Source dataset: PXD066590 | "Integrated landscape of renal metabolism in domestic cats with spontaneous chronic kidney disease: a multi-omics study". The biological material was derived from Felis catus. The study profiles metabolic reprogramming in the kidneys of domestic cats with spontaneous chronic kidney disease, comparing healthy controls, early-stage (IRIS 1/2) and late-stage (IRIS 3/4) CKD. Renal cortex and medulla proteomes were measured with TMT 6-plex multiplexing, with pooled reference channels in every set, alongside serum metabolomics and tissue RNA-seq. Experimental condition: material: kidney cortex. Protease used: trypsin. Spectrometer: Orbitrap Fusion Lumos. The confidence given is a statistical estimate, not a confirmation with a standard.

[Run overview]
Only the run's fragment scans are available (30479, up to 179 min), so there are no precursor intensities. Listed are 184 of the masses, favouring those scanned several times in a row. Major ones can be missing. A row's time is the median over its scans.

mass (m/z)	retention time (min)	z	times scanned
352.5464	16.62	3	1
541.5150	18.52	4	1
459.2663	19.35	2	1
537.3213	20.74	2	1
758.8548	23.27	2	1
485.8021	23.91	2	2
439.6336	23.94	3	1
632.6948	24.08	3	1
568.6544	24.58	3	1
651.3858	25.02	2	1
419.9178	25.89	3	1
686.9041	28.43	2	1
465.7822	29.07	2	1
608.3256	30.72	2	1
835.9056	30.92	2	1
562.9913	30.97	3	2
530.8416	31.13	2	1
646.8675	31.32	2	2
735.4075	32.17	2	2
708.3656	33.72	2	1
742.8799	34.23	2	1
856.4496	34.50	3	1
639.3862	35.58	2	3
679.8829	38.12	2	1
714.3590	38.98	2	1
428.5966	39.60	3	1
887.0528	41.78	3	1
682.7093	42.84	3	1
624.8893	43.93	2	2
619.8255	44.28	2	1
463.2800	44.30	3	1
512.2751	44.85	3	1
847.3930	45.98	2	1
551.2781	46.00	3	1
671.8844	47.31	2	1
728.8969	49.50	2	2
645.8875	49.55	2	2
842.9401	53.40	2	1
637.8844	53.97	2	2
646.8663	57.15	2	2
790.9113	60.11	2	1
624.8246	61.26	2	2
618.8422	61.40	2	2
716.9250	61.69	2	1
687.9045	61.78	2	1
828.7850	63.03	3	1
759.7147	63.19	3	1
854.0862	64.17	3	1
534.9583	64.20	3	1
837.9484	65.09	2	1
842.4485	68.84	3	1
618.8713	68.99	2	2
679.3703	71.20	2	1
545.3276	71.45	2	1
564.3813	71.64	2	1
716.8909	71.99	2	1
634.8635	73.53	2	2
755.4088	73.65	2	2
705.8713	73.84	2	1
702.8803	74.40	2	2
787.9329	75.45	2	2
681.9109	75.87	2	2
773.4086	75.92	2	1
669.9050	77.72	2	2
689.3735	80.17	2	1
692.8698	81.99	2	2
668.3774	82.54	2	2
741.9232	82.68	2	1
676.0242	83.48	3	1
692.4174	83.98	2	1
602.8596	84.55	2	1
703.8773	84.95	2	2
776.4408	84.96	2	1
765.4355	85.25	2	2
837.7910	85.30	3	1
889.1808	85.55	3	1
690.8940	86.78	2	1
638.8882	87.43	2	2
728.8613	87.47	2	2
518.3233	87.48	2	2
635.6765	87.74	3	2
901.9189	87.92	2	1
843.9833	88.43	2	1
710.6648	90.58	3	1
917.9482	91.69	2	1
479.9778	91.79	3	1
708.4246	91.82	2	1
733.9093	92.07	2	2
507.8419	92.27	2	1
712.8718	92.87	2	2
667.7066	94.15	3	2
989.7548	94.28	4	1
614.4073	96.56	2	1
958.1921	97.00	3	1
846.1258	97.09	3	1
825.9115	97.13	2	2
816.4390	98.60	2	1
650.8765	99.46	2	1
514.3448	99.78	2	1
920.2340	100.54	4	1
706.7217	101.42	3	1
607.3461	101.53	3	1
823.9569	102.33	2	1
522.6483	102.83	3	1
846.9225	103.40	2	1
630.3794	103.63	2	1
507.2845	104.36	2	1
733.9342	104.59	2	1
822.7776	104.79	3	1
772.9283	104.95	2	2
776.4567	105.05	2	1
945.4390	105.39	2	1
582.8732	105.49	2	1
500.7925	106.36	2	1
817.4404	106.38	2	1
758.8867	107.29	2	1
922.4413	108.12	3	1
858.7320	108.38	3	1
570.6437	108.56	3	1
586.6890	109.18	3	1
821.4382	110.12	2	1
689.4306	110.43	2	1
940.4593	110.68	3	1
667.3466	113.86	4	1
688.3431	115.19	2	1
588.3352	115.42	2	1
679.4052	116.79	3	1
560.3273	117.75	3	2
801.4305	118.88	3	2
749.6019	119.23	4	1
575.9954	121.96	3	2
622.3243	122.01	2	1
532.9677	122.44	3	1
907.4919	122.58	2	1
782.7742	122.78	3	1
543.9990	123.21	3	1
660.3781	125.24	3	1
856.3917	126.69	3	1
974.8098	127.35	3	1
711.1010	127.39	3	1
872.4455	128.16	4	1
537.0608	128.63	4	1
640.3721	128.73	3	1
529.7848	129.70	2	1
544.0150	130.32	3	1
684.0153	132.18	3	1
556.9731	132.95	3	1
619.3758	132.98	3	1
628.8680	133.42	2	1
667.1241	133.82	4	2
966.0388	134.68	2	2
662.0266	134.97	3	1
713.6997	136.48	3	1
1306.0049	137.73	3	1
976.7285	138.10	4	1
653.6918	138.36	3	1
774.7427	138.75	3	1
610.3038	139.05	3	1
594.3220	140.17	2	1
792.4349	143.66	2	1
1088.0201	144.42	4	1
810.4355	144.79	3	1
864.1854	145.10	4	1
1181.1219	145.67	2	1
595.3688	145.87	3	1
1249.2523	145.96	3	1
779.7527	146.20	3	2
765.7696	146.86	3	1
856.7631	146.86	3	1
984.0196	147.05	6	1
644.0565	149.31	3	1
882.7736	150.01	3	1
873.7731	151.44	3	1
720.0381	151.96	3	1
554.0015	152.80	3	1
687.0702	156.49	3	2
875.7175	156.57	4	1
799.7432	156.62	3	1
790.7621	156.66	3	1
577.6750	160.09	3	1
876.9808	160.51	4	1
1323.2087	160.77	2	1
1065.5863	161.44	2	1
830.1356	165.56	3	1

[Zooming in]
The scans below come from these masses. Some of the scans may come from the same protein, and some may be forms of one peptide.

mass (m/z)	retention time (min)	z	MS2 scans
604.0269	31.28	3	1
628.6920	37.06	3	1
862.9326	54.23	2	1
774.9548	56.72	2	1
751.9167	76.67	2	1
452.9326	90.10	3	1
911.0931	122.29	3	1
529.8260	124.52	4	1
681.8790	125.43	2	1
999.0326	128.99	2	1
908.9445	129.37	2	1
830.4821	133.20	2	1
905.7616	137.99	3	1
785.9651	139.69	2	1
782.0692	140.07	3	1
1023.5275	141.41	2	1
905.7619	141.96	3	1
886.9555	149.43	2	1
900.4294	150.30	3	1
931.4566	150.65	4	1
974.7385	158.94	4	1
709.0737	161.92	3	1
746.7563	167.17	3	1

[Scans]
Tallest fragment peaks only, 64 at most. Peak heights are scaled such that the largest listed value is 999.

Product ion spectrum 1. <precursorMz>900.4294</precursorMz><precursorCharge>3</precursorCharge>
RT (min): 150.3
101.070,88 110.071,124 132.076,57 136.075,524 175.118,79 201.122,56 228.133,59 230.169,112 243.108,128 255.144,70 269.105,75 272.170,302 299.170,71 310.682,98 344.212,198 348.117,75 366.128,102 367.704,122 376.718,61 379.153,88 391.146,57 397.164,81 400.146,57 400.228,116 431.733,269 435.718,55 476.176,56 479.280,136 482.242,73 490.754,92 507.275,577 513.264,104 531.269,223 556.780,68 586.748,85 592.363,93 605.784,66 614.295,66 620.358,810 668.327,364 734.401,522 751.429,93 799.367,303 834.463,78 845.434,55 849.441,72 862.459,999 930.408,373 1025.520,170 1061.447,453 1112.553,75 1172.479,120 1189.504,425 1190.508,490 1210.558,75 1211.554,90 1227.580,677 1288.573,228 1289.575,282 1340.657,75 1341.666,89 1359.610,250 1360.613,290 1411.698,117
Peak annotations: 101.070 = immonium Q, 110.071 = immonium H, 136.075 = immonium Y, 175.118 = y1, 228.133 = int IN, 230.169 = intact tag, 243.108 = int NQ, 255.144 = y2-NH3, 269.105 = int MH, 272.170 = y2, 299.170 = int AVQ, 344.212 = b1, 348.117 = int YSD-H2O, 366.128 = int YSD, 391.146 = int QMM, 397.164 = int HMQ, 400.146 = int MMH, 400.228 = y3, 479.280 = a2, 507.275 = b2, 531.269 = y4, 586.748 = y9-NH3(2+), 592.363 = a3, 620.358 = b3, 668.327 = y5, 734.401 = b4, 799.367 = y6, 834.463 = a5, 845.434 = b5-NH3, 862.459 = b5, 930.408 = y7, 1025.520 = b6, 1061.447 = y8, 1112.553 = b7, 1172.479 = y9-NH3, 1189.504 = y9, 1190.508 = y9 isotope, 1210.558 = b8-NH3, 1211.554 = b8-NH3 isotope, 1227.580 = b8, 1288.573 = y10, 1289.575 = y10 isotope, 1340.657 = b9, 1341.666 = b9 isotope, 1359.610 = y11, 1360.613 = y11 isotope, 1411.698 = b10
Proposed sequence: (tmt)-NYINQYSDIAVQMMMHMQPR (99%)
Source protein: Prosaposin (PSAP, A0ABI7YHN0)

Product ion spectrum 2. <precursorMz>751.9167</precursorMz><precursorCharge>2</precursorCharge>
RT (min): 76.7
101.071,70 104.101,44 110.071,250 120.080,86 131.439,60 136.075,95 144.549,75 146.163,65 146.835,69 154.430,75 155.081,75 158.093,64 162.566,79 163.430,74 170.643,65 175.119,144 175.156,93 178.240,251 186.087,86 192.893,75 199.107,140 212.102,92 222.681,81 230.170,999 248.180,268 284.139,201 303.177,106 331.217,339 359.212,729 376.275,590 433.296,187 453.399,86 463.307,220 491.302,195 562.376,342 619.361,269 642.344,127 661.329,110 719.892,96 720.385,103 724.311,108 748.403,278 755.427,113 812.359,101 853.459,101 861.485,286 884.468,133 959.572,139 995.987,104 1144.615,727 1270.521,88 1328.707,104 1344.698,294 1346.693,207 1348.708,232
Peak annotations: 101.071 = immonium Q, 230.170 = intact tag, 331.217 = a1, 359.212 = b1, 376.275 = y1, 491.302 = y2, 619.361 = y3, 642.344 = b3, 748.403 = y4, 755.427 = b4, 861.485 = y5, 884.468 = b5, 1144.615 = y7
Proposed sequence: (tmt)-EPWIEQDK(tmt) (99%)
Source protein: 4-hydroxyphenylpyruvate dioxygenase (HPD, A0ABI7Z1G3)

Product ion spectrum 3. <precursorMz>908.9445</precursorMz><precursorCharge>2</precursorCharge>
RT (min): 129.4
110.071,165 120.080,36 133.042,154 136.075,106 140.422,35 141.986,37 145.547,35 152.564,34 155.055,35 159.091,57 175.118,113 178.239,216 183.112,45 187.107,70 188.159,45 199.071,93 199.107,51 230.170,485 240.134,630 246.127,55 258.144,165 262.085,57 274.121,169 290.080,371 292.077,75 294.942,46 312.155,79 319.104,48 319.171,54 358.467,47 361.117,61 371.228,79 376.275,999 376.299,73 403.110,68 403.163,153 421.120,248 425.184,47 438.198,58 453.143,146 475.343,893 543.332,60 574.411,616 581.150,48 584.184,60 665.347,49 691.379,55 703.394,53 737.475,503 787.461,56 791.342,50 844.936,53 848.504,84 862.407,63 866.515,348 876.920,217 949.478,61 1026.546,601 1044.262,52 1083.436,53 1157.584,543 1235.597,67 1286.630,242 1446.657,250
Peak annotations: 133.042 = immonium C(cam), 136.075 = immonium Y, 187.107 = int SV, 230.170 = intact tag, 240.134 = b3-H2O, 246.127 = int LC(cam)-CO, 258.144 = b3, 262.085 = int C(cam)E-CO, 274.121 = int LC(cam), 290.080 = int C(cam)E, 292.077 = int MC(cam), 371.228 = b4, 376.275 = y1, 403.110 = int C(cam)EM-H2O, 403.163 = int LC(cam)E, 421.120 = int C(cam)EM, 453.143 = int C(cam)EY, 475.343 = y2, 574.411 = y3, 581.150 = int C(cam)EMC(cam), 584.184 = int MC(cam)EY, 737.475 = y4, 791.342 = b7, 848.504 = y5-H2O, 866.515 = y5, 1026.546 = y6, 1157.584 = y7, 1286.630 = y8, 1446.657 = y9
Proposed sequence: ASVLC(cam)EMC(cam)EYVVK(tmt) (99%)
Source protein: Prosaposin (PSAP, A0ABI7YHN0)

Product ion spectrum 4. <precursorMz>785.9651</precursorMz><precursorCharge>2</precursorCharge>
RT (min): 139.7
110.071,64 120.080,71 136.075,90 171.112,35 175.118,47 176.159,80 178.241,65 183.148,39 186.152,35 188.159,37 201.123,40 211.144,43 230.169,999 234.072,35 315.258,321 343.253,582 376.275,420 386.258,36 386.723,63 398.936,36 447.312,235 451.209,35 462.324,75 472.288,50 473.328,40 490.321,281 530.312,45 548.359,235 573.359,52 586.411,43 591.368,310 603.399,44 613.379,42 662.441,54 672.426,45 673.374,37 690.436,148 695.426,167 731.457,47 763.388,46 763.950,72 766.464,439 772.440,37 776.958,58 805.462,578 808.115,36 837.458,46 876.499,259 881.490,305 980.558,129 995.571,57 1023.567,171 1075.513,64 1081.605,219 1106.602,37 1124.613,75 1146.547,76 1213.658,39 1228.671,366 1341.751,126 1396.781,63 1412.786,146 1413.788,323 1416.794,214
Peak annotations: 120.080 = immonium F, 201.123 = int TV, 230.169 = intact tag, 315.258 = a1, 343.253 = b1, 376.275 = y1, 447.312 = y2, 462.324 = a2, 490.321 = b2, 548.359 = y3, 573.359 = b3-H2O, 591.368 = b3, 662.441 = a4, 672.426 = b4-H2O, 690.436 = b4, 695.426 = y4, 766.464 = y5, 776.958 = parent-H2O(2+), 805.462 = b5, 876.499 = b6, 881.490 = y6, 980.558 = y7, 995.571 = a7, 1023.567 = b7, 1081.605 = y8, 1106.602 = b8-H2O, 1124.613 = b8, 1228.671 = y9
Proposed sequence: (tmt)-IFTVDAFTAK(tmt) (99%)
Source protein: Phenazine biosynthesis like protein domain containing (PBLD, A0ABI7ZBV2)

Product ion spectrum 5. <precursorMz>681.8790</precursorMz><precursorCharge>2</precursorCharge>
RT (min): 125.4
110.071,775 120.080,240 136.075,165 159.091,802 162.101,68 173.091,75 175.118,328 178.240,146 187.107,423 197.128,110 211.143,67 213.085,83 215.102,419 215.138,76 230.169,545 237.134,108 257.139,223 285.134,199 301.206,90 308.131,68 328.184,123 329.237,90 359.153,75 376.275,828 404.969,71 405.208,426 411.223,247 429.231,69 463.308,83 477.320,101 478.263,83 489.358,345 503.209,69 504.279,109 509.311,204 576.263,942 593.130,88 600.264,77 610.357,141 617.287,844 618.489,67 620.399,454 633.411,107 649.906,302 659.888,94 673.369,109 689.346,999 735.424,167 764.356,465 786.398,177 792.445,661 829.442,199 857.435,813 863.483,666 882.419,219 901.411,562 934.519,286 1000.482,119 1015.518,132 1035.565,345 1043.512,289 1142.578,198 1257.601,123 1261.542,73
Peak annotations: 187.107 = a2, 215.102 = b2, 230.169 = intact tag, 328.184 = b3, 376.275 = y1, 411.223 = b4-H2O, 429.231 = b4, 489.358 = y2, 620.399 = y3, 673.369 = parent-NH3(2+), 735.424 = y4, 792.445 = y5, 863.483 = y6, 934.519 = y7, 1035.565 = y8
Proposed sequence: DVITAAGDMLK(tmt) (99%)
Source protein: Prosaposin (PSAP, A0ABI7YHN0)

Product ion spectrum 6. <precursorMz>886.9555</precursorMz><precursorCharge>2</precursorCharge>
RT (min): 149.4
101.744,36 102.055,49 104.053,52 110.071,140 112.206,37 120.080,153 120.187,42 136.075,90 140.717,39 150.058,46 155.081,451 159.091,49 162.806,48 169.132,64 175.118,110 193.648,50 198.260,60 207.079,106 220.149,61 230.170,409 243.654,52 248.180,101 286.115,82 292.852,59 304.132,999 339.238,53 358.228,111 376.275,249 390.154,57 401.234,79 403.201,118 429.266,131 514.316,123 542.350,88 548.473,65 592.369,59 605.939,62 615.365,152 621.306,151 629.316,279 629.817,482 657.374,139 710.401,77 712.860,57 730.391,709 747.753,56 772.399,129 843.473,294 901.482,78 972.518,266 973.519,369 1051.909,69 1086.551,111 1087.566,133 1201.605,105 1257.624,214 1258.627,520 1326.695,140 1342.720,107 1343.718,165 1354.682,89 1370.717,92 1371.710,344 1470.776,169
Peak annotations: 102.055 = immonium E, 104.053 = immonium M, 150.058 = y1, 207.079 = y2, 230.170 = intact tag, 286.115 = int NNG, 304.132 = y3, 401.234 = b2, 403.201 = y4, 514.316 = b3, 615.365 = b4, 730.391 = b5, 843.473 = b6, 972.518 = b7, 1086.551 = b8, 1257.624 = b10, 1342.720 = a11, 1343.718 = a11 isotope, 1370.717 = b11
Proposed sequence: (tmt)-GNLTDLENNGIVPGM (99%)
Source protein: 4-hydroxyphenylpyruvate dioxygenase (HPD, A0ABI7Z1G3)

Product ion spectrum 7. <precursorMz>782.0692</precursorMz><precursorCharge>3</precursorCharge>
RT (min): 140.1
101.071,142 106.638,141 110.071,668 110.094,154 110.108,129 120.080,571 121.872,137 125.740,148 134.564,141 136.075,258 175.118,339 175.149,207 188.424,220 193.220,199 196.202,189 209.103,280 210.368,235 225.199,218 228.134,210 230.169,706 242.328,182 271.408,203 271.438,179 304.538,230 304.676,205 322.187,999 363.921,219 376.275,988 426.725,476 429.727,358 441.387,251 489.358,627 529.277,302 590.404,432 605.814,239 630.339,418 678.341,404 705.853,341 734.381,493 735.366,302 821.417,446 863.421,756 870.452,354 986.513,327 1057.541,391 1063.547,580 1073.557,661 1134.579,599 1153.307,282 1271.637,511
Peak annotations: 101.071 = immonium Q, 110.071 = immonium H, 120.080 = immonium F, 175.118 = y1, 209.103 = int HA, 230.169 = intact tag, 322.187 = y2, 605.814 = b8(2+), 678.341 = b3, 705.853 = b10(2+), 734.381 = y6, 735.366 = b4, 821.417 = y7, 863.421 = b5, 1063.547 = y9, 1073.557 = b7, 1134.579 = y10, 1271.637 = y11
Proposed sequence: (tmt)-WFN(deam)GQPIHAELSPVTDFR (98%)
Source protein: U2 small nuclear RNA auxiliary factor 1 (U2AF1, A0ABI7ZHN1)

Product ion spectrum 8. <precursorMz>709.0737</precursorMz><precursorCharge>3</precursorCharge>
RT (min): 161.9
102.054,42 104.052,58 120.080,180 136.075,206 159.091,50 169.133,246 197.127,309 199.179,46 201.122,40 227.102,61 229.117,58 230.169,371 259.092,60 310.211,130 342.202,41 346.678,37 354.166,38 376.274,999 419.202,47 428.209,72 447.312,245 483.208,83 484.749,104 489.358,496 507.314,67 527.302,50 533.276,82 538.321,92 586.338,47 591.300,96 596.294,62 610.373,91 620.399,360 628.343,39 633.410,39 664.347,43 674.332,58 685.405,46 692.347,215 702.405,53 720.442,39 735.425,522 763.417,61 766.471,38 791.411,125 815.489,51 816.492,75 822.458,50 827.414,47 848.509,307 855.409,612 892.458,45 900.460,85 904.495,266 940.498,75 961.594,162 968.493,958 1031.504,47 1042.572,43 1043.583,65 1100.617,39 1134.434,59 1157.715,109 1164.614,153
Peak annotations: 104.052 = immonium M, 136.075 = immonium Y, 169.133 = int PV-CO, 197.127 = int PV, 201.122 = int LD-CO, 229.117 = int LD, 230.169 = intact tag, 310.211 = int LPV, 342.202 = int ILD, 376.274 = y1, 489.358 = y2, 527.302 = b3-CH4SO, 538.321 = int PVILD, 591.300 = b3, 620.399 = y3, 674.332 = b4-H2O, 692.347 = b4, 735.425 = y4, 791.411 = b5-CH4SO, 827.414 = a5, 848.509 = y5, 855.409 = b5, 904.495 = b6-CH4SO, 940.498 = a6, 961.594 = y6, 968.493 = b6, 1100.617 = b8-CH4SO, 1157.715 = y8, 1164.614 = b8
Proposed sequence: (tmt)-M(ox)VDTYLPVILDMIK(tmt) (99%)
Source protein: Prosaposin (PSAP, A0ABI7YHN0)

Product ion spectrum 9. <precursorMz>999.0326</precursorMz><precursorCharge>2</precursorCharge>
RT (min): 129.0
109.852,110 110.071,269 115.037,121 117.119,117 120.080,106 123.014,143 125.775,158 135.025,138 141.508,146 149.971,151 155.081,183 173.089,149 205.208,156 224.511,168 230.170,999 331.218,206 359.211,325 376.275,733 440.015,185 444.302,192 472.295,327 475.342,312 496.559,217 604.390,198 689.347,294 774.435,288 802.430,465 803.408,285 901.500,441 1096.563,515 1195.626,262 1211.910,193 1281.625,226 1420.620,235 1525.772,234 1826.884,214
Peak annotations: 120.080 = immonium F, 230.170 = intact tag, 331.218 = a1, 359.211 = b1, 376.275 = y1, 444.302 = a2, 472.295 = b2, 475.342 = y2, 689.347 = b4, 774.435 = a5, 802.430 = b5, 901.500 = b6, 1096.563 = y7, 1195.626 = y8, 1525.772 = y11
Proposed sequence: (tmt)-EIC(cam)GLVGFC(cam)EQVK(tmt) (99%)
Source protein: Prosaposin (PSAP, A0ABI7YHN0)

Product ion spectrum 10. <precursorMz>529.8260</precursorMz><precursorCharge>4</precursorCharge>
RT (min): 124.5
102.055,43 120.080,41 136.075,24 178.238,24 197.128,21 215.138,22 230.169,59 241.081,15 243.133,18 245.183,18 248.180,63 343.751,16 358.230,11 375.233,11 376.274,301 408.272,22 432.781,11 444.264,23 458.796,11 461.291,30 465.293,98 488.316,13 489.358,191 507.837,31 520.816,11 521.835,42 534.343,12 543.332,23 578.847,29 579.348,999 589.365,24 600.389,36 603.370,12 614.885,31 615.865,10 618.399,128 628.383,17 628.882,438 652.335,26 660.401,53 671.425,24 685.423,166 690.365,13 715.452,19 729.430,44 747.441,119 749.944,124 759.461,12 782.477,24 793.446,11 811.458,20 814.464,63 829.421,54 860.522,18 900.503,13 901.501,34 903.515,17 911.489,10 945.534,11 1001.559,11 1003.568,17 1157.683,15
Peak annotations: 102.055 = immonium E, 215.138 = int LE-CO, 230.169 = intact tag, 243.133 = int LE, 245.183 = y2(2+), 343.751 = b2(2+), 376.274 = y1, 408.272 = b3(2+), 465.293 = b4(2+), 489.358 = y2, 521.835 = b5(2+), 579.348 = b6(2+), 600.389 = y3-H2O, 618.399 = y3, 628.882 = b7(2+), 685.423 = b8(2+), 729.430 = y4-H2O, 747.441 = y4, 749.944 = b9(2+), 814.464 = b10(2+), 860.522 = y5, 1157.683 = b6
Proposed sequence: (tmt)-VK(tmt)ENIDVLEELK(tmt) (99%)
Source protein: 4-hydroxyphenylpyruvate dioxygenase (HPD, A0ABI7Z1G3)

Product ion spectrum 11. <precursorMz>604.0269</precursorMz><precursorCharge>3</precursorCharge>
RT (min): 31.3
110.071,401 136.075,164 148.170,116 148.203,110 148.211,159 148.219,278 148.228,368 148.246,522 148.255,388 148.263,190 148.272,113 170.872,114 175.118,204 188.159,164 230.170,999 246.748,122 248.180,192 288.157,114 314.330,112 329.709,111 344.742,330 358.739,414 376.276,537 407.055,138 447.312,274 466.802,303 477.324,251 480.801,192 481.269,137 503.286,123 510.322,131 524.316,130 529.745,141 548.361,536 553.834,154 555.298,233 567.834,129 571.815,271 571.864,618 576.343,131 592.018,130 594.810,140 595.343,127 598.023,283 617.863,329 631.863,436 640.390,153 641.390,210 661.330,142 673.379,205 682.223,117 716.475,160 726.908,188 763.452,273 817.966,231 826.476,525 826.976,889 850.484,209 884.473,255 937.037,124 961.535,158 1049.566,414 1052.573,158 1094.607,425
Peak annotations: 230.170 = intact tag, 329.709 = y4-H2O(2+), 358.739 = b2(2+), 376.276 = y1, 447.312 = y2, 480.801 = b4(2+), 524.316 = b5(2+), 548.361 = y3, 567.834 = b6(2+), 598.023 = parent-H2O(3+), 631.863 = b7(2+), 673.379 = b8-H2O(2+), 716.475 = b2, 763.452 = y5, 850.484 = y6, 1094.607 = y8
Proposed sequence: (tmt)-K(tmt)EPFSSQTAK(tmt) (99%)
Source protein: WD repeat-containing protein 91 (WDR91, A0ABI7WWP8)

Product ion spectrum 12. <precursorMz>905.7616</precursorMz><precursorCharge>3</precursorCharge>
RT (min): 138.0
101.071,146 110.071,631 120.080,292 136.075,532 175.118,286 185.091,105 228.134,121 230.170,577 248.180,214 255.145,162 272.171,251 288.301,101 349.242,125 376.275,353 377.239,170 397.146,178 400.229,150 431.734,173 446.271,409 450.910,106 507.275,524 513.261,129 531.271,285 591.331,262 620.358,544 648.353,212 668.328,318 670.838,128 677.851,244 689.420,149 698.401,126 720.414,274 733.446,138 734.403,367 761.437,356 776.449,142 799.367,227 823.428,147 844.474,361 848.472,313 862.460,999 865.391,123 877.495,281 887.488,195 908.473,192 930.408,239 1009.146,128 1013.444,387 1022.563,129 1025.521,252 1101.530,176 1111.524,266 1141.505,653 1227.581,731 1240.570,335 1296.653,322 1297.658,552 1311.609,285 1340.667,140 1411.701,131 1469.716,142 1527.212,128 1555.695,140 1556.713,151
Compared with scan 1, the neutral mass is about 16.00 Da heavier. Shared peaks include scan 1's b10, y1, y2, y3, y4, y5, y6 and y7.
Peak annotations: 101.071 = immonium Q, 110.071 = immonium H, 136.075 = immonium Y, 175.118 = y1, 230.170 = intact tag, 255.145 = y2-NH3, 272.171 = y2, 400.229 = y3, 507.275 = b2, 513.261 = y4-H2O, 531.271 = y4, 620.358 = b3, 668.328 = y5, 734.403 = b4, 799.367 = y6, 862.460 = b5, 930.408 = y7, 1013.444 = y8-CH4SO, 1025.521 = b6, 1141.505 = y9-CH4SO, 1227.581 = b8, 1240.570 = y10-CH4SO, 1311.609 = y11-CH4SO, 1340.667 = b9, 1411.701 = b10
Proposed sequence: (tmt)-NYINQYSDIAVQM(ox)MMHMQPR (95%)
Source protein: Prosaposin (PSAP, A0ABI7YHN0)

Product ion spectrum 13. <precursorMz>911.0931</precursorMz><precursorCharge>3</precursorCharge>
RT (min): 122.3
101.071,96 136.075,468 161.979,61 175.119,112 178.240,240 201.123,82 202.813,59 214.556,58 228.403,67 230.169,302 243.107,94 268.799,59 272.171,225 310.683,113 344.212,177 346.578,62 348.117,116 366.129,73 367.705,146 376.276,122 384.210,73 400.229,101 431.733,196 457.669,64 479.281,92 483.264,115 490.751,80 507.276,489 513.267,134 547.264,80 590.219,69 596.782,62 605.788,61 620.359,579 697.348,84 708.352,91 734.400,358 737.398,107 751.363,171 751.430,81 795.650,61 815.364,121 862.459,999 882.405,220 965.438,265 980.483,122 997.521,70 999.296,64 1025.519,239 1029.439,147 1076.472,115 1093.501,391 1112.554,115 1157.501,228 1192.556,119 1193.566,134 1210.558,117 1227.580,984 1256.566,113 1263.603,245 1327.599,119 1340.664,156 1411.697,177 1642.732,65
Compared with scan 12, the neutral mass is about 15.99 Da heavier. Shared peaks include scan 12's b5, b6, b8, b9, b10, y1, y2 and y3. Moved by the same mass: scan 12's y4 to 547.264, y6 to 815.364.
Peak annotations: 101.071 = immonium Q, 136.075 = immonium Y, 175.119 = y1, 230.169 = intact tag, 243.107 = int NQ, 272.171 = y2, 344.212 = b1, 348.117 = int YSD-H2O, 366.129 = int YSD, 400.229 = y3, 479.281 = a2, 483.264 = y4-CH4SO, 507.276 = b2, 547.264 = y4, 620.359 = b3, 734.400 = b4, 751.363 = y6-CH4SO, 815.364 = y6, 862.459 = b5, 882.405 = y7-CH4SO, 997.521 = a6, 1025.519 = b6, 1029.439 = y8-CH4SO, 1112.554 = b7, 1157.501 = y9-CH4SO, 1210.558 = b8-NH3, 1227.580 = b8, 1256.566 = y10-CH4SO, 1327.599 = y11-CH4SO, 1340.664 = b9, 1411.697 = b10
Proposed sequence: (tmt)-NYINQYSDIAVQM(ox)MMHM(ox)QPR (50%); alternatively (tmt)-NYINQYSDIAVQMM(ox)MHM(ox)QPR (45%)
The site of the modification is ambiguous.
Source protein: Prosaposin (PSAP, A0ABI7YHN0)

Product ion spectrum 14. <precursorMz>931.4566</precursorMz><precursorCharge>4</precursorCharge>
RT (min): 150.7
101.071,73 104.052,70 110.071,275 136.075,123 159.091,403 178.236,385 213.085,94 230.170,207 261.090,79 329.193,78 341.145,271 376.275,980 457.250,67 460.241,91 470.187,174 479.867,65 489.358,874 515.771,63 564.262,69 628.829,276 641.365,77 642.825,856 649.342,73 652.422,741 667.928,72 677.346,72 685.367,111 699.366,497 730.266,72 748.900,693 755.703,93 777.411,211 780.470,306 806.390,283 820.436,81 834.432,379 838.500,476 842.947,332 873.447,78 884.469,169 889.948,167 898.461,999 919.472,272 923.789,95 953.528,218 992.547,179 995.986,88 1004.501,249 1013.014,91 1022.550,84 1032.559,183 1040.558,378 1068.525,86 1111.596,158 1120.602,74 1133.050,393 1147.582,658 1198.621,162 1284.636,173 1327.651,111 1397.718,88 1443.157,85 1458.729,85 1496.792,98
Peak annotations: 101.071 = immonium Q, 104.052 = immonium M, 110.071 = immonium H, 136.075 = immonium Y, 159.091 = immonium W, 213.085 = int PD, 230.170 = intact tag, 261.090 = int EM, 341.145 = int QPD, 376.275 = y1, 470.187 = int PDQE, 489.358 = y2, 564.262 = b3, 642.825 = b9(2+), 652.422 = y3, 677.346 = b4, 699.366 = b10(2+), 730.266 = int PDQEME, 748.900 = b11(2+), 777.411 = b12(2+), 806.390 = b5, 834.432 = b13(2+), 838.500 = y4, 889.948 = b14-NH3(2+), 898.461 = b14(2+), 919.472 = b6, 953.528 = y5, 995.986 = b16-NH3(2+), 1004.501 = b16(2+), 1022.550 = y6-H2O, 1032.559 = b7, 1040.558 = y6, 1068.525 = b17(2+), 1111.596 = y7, 1133.050 = b18(2+), 1147.582 = b8, 1198.621 = y8, 1284.636 = b9, 1397.718 = b10, 1443.157 = b24(2+), 1496.792 = b11
Proposed sequence: (tmt)-SC(cam)SLEIIDHIVGNQPDQEMESASDWYLK(tmt) (99%)
Source protein: 4-hydroxyphenylpyruvate dioxygenase (HPD, A0ABI7Z1G3)

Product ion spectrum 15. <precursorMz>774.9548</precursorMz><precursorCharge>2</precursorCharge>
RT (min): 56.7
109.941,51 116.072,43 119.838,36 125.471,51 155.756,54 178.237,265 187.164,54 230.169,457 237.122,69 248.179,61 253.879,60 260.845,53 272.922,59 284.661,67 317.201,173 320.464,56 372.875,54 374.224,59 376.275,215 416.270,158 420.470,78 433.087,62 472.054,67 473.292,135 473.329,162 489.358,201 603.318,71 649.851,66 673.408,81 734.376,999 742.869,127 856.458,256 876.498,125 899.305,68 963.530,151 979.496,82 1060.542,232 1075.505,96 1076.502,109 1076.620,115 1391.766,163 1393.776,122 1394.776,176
Peak annotations: 230.169 = intact tag, 317.201 = b1, 374.224 = b2, 376.275 = y1, 473.292 = b3, 489.358 = y2, 673.408 = b5, 876.498 = y7, 963.530 = y8, 1060.542 = b10, 1076.620 = y9
Proposed sequence: (tmt)-SGVISGGASDLK(tmt) (99%)
Source protein: Structural maintenance of chromosomes protein (SMC1A, A0ABI7W7H7)

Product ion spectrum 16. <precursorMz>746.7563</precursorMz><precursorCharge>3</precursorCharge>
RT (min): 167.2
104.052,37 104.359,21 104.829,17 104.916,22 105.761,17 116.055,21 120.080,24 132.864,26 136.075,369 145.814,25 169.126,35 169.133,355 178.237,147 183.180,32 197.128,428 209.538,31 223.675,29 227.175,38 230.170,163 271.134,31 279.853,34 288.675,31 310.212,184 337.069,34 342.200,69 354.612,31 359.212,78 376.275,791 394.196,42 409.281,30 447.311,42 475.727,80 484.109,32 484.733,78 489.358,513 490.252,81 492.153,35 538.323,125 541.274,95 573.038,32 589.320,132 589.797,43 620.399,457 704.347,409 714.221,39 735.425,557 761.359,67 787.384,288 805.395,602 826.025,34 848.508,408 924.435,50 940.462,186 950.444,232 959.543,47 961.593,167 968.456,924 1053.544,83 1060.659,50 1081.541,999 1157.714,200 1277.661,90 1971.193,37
Relative to scan 8, this peptide measures about 113.05 Da heavier. The peaks in common include scan 8's y1, y2, y3, y4, y5, y6 and y8. Shifted by that mass: scan 8's b3 to 704.347 (b4 here), b4 to 805.395 (b5 here), b5 to 968.456 (b6 here), b6 to 1081.541 (b7 here), b8 to 1277.661 (b9 here).
Peak annotations: 104.052 = immonium M, 136.075 = immonium Y, 169.133 = int PV-CO, 197.128 = int PV, 227.175 = int IL, 230.170 = intact tag, 310.212 = int LPV, 342.200 = int ILD, 359.212 = b1, 376.275 = y1, 489.358 = y2, 490.252 = b2, 538.323 = int PVILD, 589.320 = b3, 620.399 = y3, 704.347 = b4, 735.425 = y4, 787.384 = b5-H2O, 805.395 = b5, 848.508 = y5, 940.462 = a6, 950.444 = b6-H2O, 961.593 = y6, 968.456 = b6, 1053.544 = a7, 1060.659 = y7, 1081.541 = b7, 1157.714 = y8, 1277.661 = b9
Proposed sequence: (tmt)-EMVDTYLPVILDMIK(tmt) (99%)
Source protein: Prosaposin (PSAP, A0ABI7YHN0)

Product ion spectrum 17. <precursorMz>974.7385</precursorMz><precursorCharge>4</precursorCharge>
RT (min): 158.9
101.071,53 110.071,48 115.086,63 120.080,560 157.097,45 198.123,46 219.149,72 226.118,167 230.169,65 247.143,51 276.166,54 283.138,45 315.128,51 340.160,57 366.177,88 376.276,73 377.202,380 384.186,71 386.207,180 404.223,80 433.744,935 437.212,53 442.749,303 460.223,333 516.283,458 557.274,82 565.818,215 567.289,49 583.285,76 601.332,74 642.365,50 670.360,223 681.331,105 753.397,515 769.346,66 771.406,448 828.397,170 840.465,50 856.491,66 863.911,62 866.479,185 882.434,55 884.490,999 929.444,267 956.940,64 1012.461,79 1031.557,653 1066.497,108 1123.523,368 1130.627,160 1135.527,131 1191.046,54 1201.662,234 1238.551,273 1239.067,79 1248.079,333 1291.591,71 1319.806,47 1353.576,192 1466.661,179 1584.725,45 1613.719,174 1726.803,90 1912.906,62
Peak annotations: 101.071 = immonium Q, 110.071 = immonium H, 120.080 = immonium F, 198.123 = int PQ-CO, 219.149 = int FV-CO, 226.118 = int PQ, 230.169 = intact tag, 247.143 = int FV, 276.166 = y2, 283.138 = int PQG, 315.128 = int QGE, 384.186 = int PQGT, 404.223 = y3, 460.223 = b2, 557.274 = b3, 567.289 = y4, 583.285 = int PQGTAQ, 642.365 = a4, 670.360 = b4, 681.331 = y5, 753.397 = b5-H2O, 771.406 = b5, 828.397 = y6, 856.491 = a6, 863.911 = y14(2+), 866.479 = b6-H2O, 884.490 = b6, 929.444 = y7, 956.940 = y16(2+), 1012.461 = y17-NH3(2+), 1031.557 = b7, 1066.497 = y8, 1123.523 = y9, 1130.627 = b8, 1135.527 = y20(2+), 1191.046 = y21-NH3(2+), 1201.662 = b9, 1238.551 = y10, 1239.067 = y22-H2O(2+), 1248.079 = y22(2+), 1291.591 = y23(2+), 1353.576 = y11, 1466.661 = y12, 1613.719 = y13, 1726.803 = y14
Proposed sequence: (tmt)-DDPITLFVALSPQGTAQGELFLDDGHTFNYQTR (99%)
Source protein: Glucosidase II alpha subunit (GANAB, A0ABI8ARR4)

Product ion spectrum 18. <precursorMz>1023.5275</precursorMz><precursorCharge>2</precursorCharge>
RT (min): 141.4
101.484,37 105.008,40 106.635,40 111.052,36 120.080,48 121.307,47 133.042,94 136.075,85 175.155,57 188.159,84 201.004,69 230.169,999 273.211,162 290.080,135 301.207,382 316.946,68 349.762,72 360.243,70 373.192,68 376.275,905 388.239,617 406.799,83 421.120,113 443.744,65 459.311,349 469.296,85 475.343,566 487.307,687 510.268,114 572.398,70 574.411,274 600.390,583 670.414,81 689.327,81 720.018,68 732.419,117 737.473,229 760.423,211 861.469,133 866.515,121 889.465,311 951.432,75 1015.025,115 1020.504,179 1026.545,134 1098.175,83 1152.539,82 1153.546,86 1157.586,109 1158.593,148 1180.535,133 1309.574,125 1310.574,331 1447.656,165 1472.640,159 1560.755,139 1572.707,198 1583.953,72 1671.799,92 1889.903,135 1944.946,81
Against scan 3, this peptide measures about 229.17 Da heavier. Recurring here: scan 3's y1, y2, y3, y4, y5, y6 and y7. Moved by the same mass: scan 3's b3 to 487.307, b4 to 600.390, b7 to 1020.504.
Peak annotations: 133.042 = immonium C(cam), 136.075 = immonium Y, 230.169 = intact tag, 273.211 = a1, 290.080 = int C(cam)E, 301.207 = b1, 360.243 = a2, 373.192 = int VLC(cam), 376.275 = y1, 388.239 = b2, 421.120 = int C(cam)EM, 459.311 = a3, 469.296 = b3-H2O, 475.343 = y2, 487.307 = b3, 572.398 = a4, 574.411 = y3, 600.390 = b4, 737.473 = y4, 760.423 = b5, 861.469 = a6, 866.515 = y5, 889.465 = b6, 1020.504 = b7, 1026.545 = y6, 1152.539 = a8, 1153.546 = a8 isotope, 1157.586 = y7, 1158.593 = y7 isotope, 1180.535 = b8, 1309.574 = b9, 1472.640 = b10
Proposed sequence: (tmt)-ASVLC(cam)EMC(cam)EYVVK(tmt) (99%)
Source protein: Prosaposin (PSAP, A0ABI7YHN0)

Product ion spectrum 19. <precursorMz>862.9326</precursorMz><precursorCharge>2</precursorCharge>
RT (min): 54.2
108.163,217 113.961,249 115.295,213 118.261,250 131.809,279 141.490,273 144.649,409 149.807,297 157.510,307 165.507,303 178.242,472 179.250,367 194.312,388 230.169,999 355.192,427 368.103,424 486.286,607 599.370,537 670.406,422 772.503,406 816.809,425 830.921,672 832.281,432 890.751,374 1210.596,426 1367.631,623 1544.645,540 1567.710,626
Peak annotations: 230.169 = intact tag, 486.286 = b2, 599.370 = b3, 670.406 = b4, 1367.631 = y11
Proposed sequence: (tmt)-QQIANELNYSC(cam)R (90%)
Source protein: WASH complex subunit 5 (WASHC5, A0ABI7YX44)

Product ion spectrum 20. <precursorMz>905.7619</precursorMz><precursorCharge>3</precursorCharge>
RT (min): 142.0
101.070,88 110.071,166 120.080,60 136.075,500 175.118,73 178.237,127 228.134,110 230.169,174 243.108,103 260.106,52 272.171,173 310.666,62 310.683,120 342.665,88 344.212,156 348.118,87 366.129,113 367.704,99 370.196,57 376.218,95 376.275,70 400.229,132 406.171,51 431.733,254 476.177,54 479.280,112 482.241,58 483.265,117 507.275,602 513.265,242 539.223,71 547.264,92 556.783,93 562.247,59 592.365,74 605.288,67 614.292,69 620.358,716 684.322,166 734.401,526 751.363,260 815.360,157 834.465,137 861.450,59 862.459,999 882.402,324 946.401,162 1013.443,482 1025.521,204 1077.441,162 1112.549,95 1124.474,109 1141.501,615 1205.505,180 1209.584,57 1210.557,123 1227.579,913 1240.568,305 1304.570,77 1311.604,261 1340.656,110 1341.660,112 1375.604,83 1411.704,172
Same precursor as scan 12, but 4 min later. A modification may sit on another residue here, which would move the fragments between the two sites. Shared peaks include scan 12's b5, b6, b8, b9, b10, y1, y2 and y3.
Peak annotations: 101.070 = immonium Q, 110.071 = immonium H, 136.075 = immonium Y, 175.118 = y1, 228.134 = int IN, 230.169 = intact tag, 243.108 = int NQ, 260.106 = int QM, 272.171 = y2, 310.666 = y5-CH4SO(2+), 342.665 = y5(2+), 344.212 = b1, 348.118 = int YSD-H2O, 366.129 = int YSD, 400.229 = y3, 406.171 = int NQY, 479.280 = a2, 483.265 = y4-CH4SO, 507.275 = b2, 539.223 = y8(2+), 547.264 = y4, 592.365 = a3, 620.358 = b3, 684.322 = y5, 734.401 = b4, 751.363 = y6-CH4SO, 815.360 = y6, 834.465 = a5, 862.459 = b5, 882.402 = y7-CH4SO, 946.401 = y7, 1013.443 = y8-CH4SO, 1025.521 = b6, 1077.441 = y8, 1112.549 = b7, 1141.501 = y9-CH4SO, 1205.505 = y9, 1210.557 = b8-NH3, 1227.579 = b8, 1240.568 = y10-CH4SO, 1304.570 = y10, 1311.604 = y11-CH4SO, 1340.656 = b9, 1341.660 = b9 isotope, 1375.604 = y11, 1411.704 = b10
Proposed sequence: (tmt)-NYINQYSDIAVQMMMHM(ox)QPR (99%)
Source protein: Prosaposin (PSAP, A0ABI7YHN0)

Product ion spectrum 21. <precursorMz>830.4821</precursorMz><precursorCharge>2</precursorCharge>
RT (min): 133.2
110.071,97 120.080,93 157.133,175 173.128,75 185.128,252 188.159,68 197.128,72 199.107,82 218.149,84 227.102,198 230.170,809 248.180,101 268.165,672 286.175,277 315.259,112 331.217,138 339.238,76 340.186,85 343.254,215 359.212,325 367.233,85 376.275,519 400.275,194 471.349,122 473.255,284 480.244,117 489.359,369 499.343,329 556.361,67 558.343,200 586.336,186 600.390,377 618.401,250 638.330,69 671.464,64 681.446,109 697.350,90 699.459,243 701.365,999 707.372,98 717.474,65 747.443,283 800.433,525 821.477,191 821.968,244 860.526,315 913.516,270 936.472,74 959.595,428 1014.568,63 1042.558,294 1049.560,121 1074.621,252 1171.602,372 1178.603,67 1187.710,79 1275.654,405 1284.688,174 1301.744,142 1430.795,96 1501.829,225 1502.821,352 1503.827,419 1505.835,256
Relative to scan 10, the neutral mass is about 456.33 Da lighter. The peaks in common include that scan's y1, y2, y3, y4 and y5. Moved by the same mass: that scan's b6 to 701.365 (b4 here).
Peak annotations: 230.170 = intact tag, 331.217 = a1, 359.212 = b1, 376.275 = y1, 471.349 = y2-H2O, 473.255 = b2, 489.359 = y2, 558.343 = a3, 586.336 = b3, 600.390 = y3-H2O, 618.401 = y3, 701.365 = b4, 747.443 = y4, 800.433 = b5, 821.477 = parent-H2O(2+), 821.968 = parent-NH3(2+), 860.526 = y5, 913.516 = b6, 959.595 = y6, 1014.568 = a7, 1042.558 = b7, 1074.621 = y7, 1171.602 = b8, 1187.710 = y8, 1284.688 = b9, 1301.744 = y9
Proposed sequence: (tmt)-ENIDVLEELK(tmt) (99%)
Source protein: 4-hydroxyphenylpyruvate dioxygenase (HPD, A0ABI7Z1G3)

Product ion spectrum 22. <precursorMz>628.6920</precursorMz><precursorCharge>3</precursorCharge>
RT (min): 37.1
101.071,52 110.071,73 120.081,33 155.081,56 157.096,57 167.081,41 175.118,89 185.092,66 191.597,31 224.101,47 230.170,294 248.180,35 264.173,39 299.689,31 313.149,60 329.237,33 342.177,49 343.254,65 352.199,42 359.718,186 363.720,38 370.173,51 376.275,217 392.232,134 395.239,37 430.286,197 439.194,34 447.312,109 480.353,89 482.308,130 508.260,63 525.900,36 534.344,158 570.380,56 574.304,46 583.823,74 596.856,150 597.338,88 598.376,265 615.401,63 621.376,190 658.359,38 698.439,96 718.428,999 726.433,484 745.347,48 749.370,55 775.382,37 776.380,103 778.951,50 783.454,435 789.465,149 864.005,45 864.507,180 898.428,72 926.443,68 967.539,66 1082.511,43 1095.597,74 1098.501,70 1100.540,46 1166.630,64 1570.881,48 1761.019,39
Peak annotations: 101.071 = immonium Q, 155.081 = int GP, 157.096 = int SP-CO, 167.081 = int SP-H2O, 185.092 = int SP, 230.170 = intact tag, 313.149 = int PSQ, 343.254 = b1, 359.718 = y5(2+), 370.173 = int QGPS, 376.275 = y1, 395.239 = y6(2+), 430.286 = b2, 447.312 = y2, 534.344 = y3, 570.380 = a4, 598.376 = b4, 621.376 = y4, 698.439 = a5, 718.428 = y5, 726.433 = b5, 783.454 = b6, 789.465 = y6, 967.539 = b8, 1095.597 = b9, 1166.630 = b10
Proposed sequence: (tmt)-LSPAQGPSQAPSSAK(tmt) (99%)
Source protein: WD repeat-containing protein 91 (WDR91, A0ABI7WWP8)

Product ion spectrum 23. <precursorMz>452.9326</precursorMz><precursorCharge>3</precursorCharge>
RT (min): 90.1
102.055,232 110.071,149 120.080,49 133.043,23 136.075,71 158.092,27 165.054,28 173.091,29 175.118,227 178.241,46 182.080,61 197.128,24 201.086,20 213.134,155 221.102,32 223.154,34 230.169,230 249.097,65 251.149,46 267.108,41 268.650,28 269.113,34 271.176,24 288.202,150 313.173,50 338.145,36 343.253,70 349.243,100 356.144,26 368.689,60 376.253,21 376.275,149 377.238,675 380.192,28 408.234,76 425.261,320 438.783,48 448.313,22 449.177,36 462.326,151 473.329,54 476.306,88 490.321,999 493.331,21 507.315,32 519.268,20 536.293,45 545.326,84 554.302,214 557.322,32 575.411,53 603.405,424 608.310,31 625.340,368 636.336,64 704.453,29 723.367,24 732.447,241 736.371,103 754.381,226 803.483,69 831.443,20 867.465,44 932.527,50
Peak annotations: 102.055 = immonium E, 110.071 = immonium H, 120.080 = immonium F, 158.092 = y1-NH3, 173.091 = int EA-CO, 175.118 = y1, 201.086 = int EA, 213.134 = y3(2+), 223.154 = int HL-CO, 230.169 = intact tag, 249.097 = int EH-H2O, 251.149 = int HL, 267.108 = int EH, 268.650 = y4-H2O(2+), 271.176 = y2-NH3, 288.202 = y2, 313.173 = y5(2+), 338.145 = int AEH, 349.243 = a1, 368.689 = y6-H2O(2+), 377.238 = b1, 380.192 = int EHL, 408.234 = y3-NH3, 425.261 = y3, 462.326 = a2, 490.321 = b2, 536.293 = y4-H2O, 554.302 = y4, 575.411 = a3, 603.405 = b3, 608.310 = y5-NH3, 625.340 = y5, 704.453 = a4, 732.447 = b4, 736.371 = y6-H2O, 754.381 = y6, 803.483 = b5, 867.465 = y7, 932.527 = b6
Proposed sequence: (tmt)-FLLEAEHLR (99%)
Source protein: Glycosyl hydrolase family 13 catalytic domain-containing protein (SLC3A1, A0ABI7XXP2)

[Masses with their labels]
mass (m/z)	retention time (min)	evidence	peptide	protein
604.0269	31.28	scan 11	(tmt)-K(tmt)EPFSSQTAK(tmt)	WDR91
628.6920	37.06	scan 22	(tmt)-LSPAQGPSQAPSSAK(tmt)	WDR91
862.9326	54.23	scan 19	(tmt)-QQIANELNYSC(cam)R	WASHC5
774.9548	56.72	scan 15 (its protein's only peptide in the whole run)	(tmt)-SGVISGGASDLK(tmt)	SMC1A (rests on one peptide)
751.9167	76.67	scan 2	(tmt)-EPWIEQDK(tmt)	HPD
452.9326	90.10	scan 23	(tmt)-FLLEAEHLR	SLC3A1
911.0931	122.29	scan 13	(tmt)-NYINQYSDIAVQM(ox)MMHM(ox)QPR (site uncertain)	PSAP
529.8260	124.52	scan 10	(tmt)-VK(tmt)ENIDVLEELK(tmt)	HPD
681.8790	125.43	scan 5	DVITAAGDMLK(tmt)	PSAP
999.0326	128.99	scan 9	(tmt)-EIC(cam)GLVGFC(cam)EQVK(tmt)	PSAP
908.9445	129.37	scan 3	ASVLC(cam)EMC(cam)EYVVK(tmt)	PSAP
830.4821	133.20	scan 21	(tmt)-ENIDVLEELK(tmt)	HPD
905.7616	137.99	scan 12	(tmt)-NYINQYSDIAVQM(ox)MMHMQPR	PSAP
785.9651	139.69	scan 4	(tmt)-IFTVDAFTAK(tmt)	PBLD
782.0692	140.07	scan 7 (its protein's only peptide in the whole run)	(tmt)-WFN(deam)GQPIHAELSPVTDFR	U2AF1 (rests on one peptide)
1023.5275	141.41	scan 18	(tmt)-ASVLC(cam)EMC(cam)EYVVK(tmt)	PSAP
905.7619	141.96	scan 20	(tmt)-NYINQYSDIAVQMMMHM(ox)QPR	PSAP
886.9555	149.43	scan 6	(tmt)-GNLTDLENNGIVPGM	HPD
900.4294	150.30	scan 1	(tmt)-NYINQYSDIAVQMMMHMQPR	PSAP
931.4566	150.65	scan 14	(tmt)-SC(cam)SLEIIDHIVGNQPDQEMESASDWYLK(tmt)	HPD
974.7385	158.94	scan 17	(tmt)-DDPITLFVALSPQGTAQGELFLDDGHTFNYQTR	GANAB
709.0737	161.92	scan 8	(tmt)-M(ox)VDTYLPVILDMIK(tmt)	PSAP
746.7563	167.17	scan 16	(tmt)-EMVDTYLPVILDMIK(tmt)	PSAP

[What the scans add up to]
- Scans 1, 3, 5, 8, 9, 12, 13, 16, 18 and 20: 6 peptides of Prosaposin (PSAP, A0ABI7YHN0). These scans cover residues 115-125, 155-169, 290-322 and 358-370 of its 571 residues.
- Scans 2, 6, 10, 14 and 21: 5 peptides of 4-hydroxyphenylpyruvate dioxygenase (HPD, A0ABI7Z1G3). These scans cover residues 120-127, 175-202, 310-321 and 379-393 of its 393 residues.
- Scans 11 and 22: 2 peptides of WD repeat-containing protein 91 (WDR91, A0ABI7WWP8). These scans cover residues 276-300 of its 746 residues.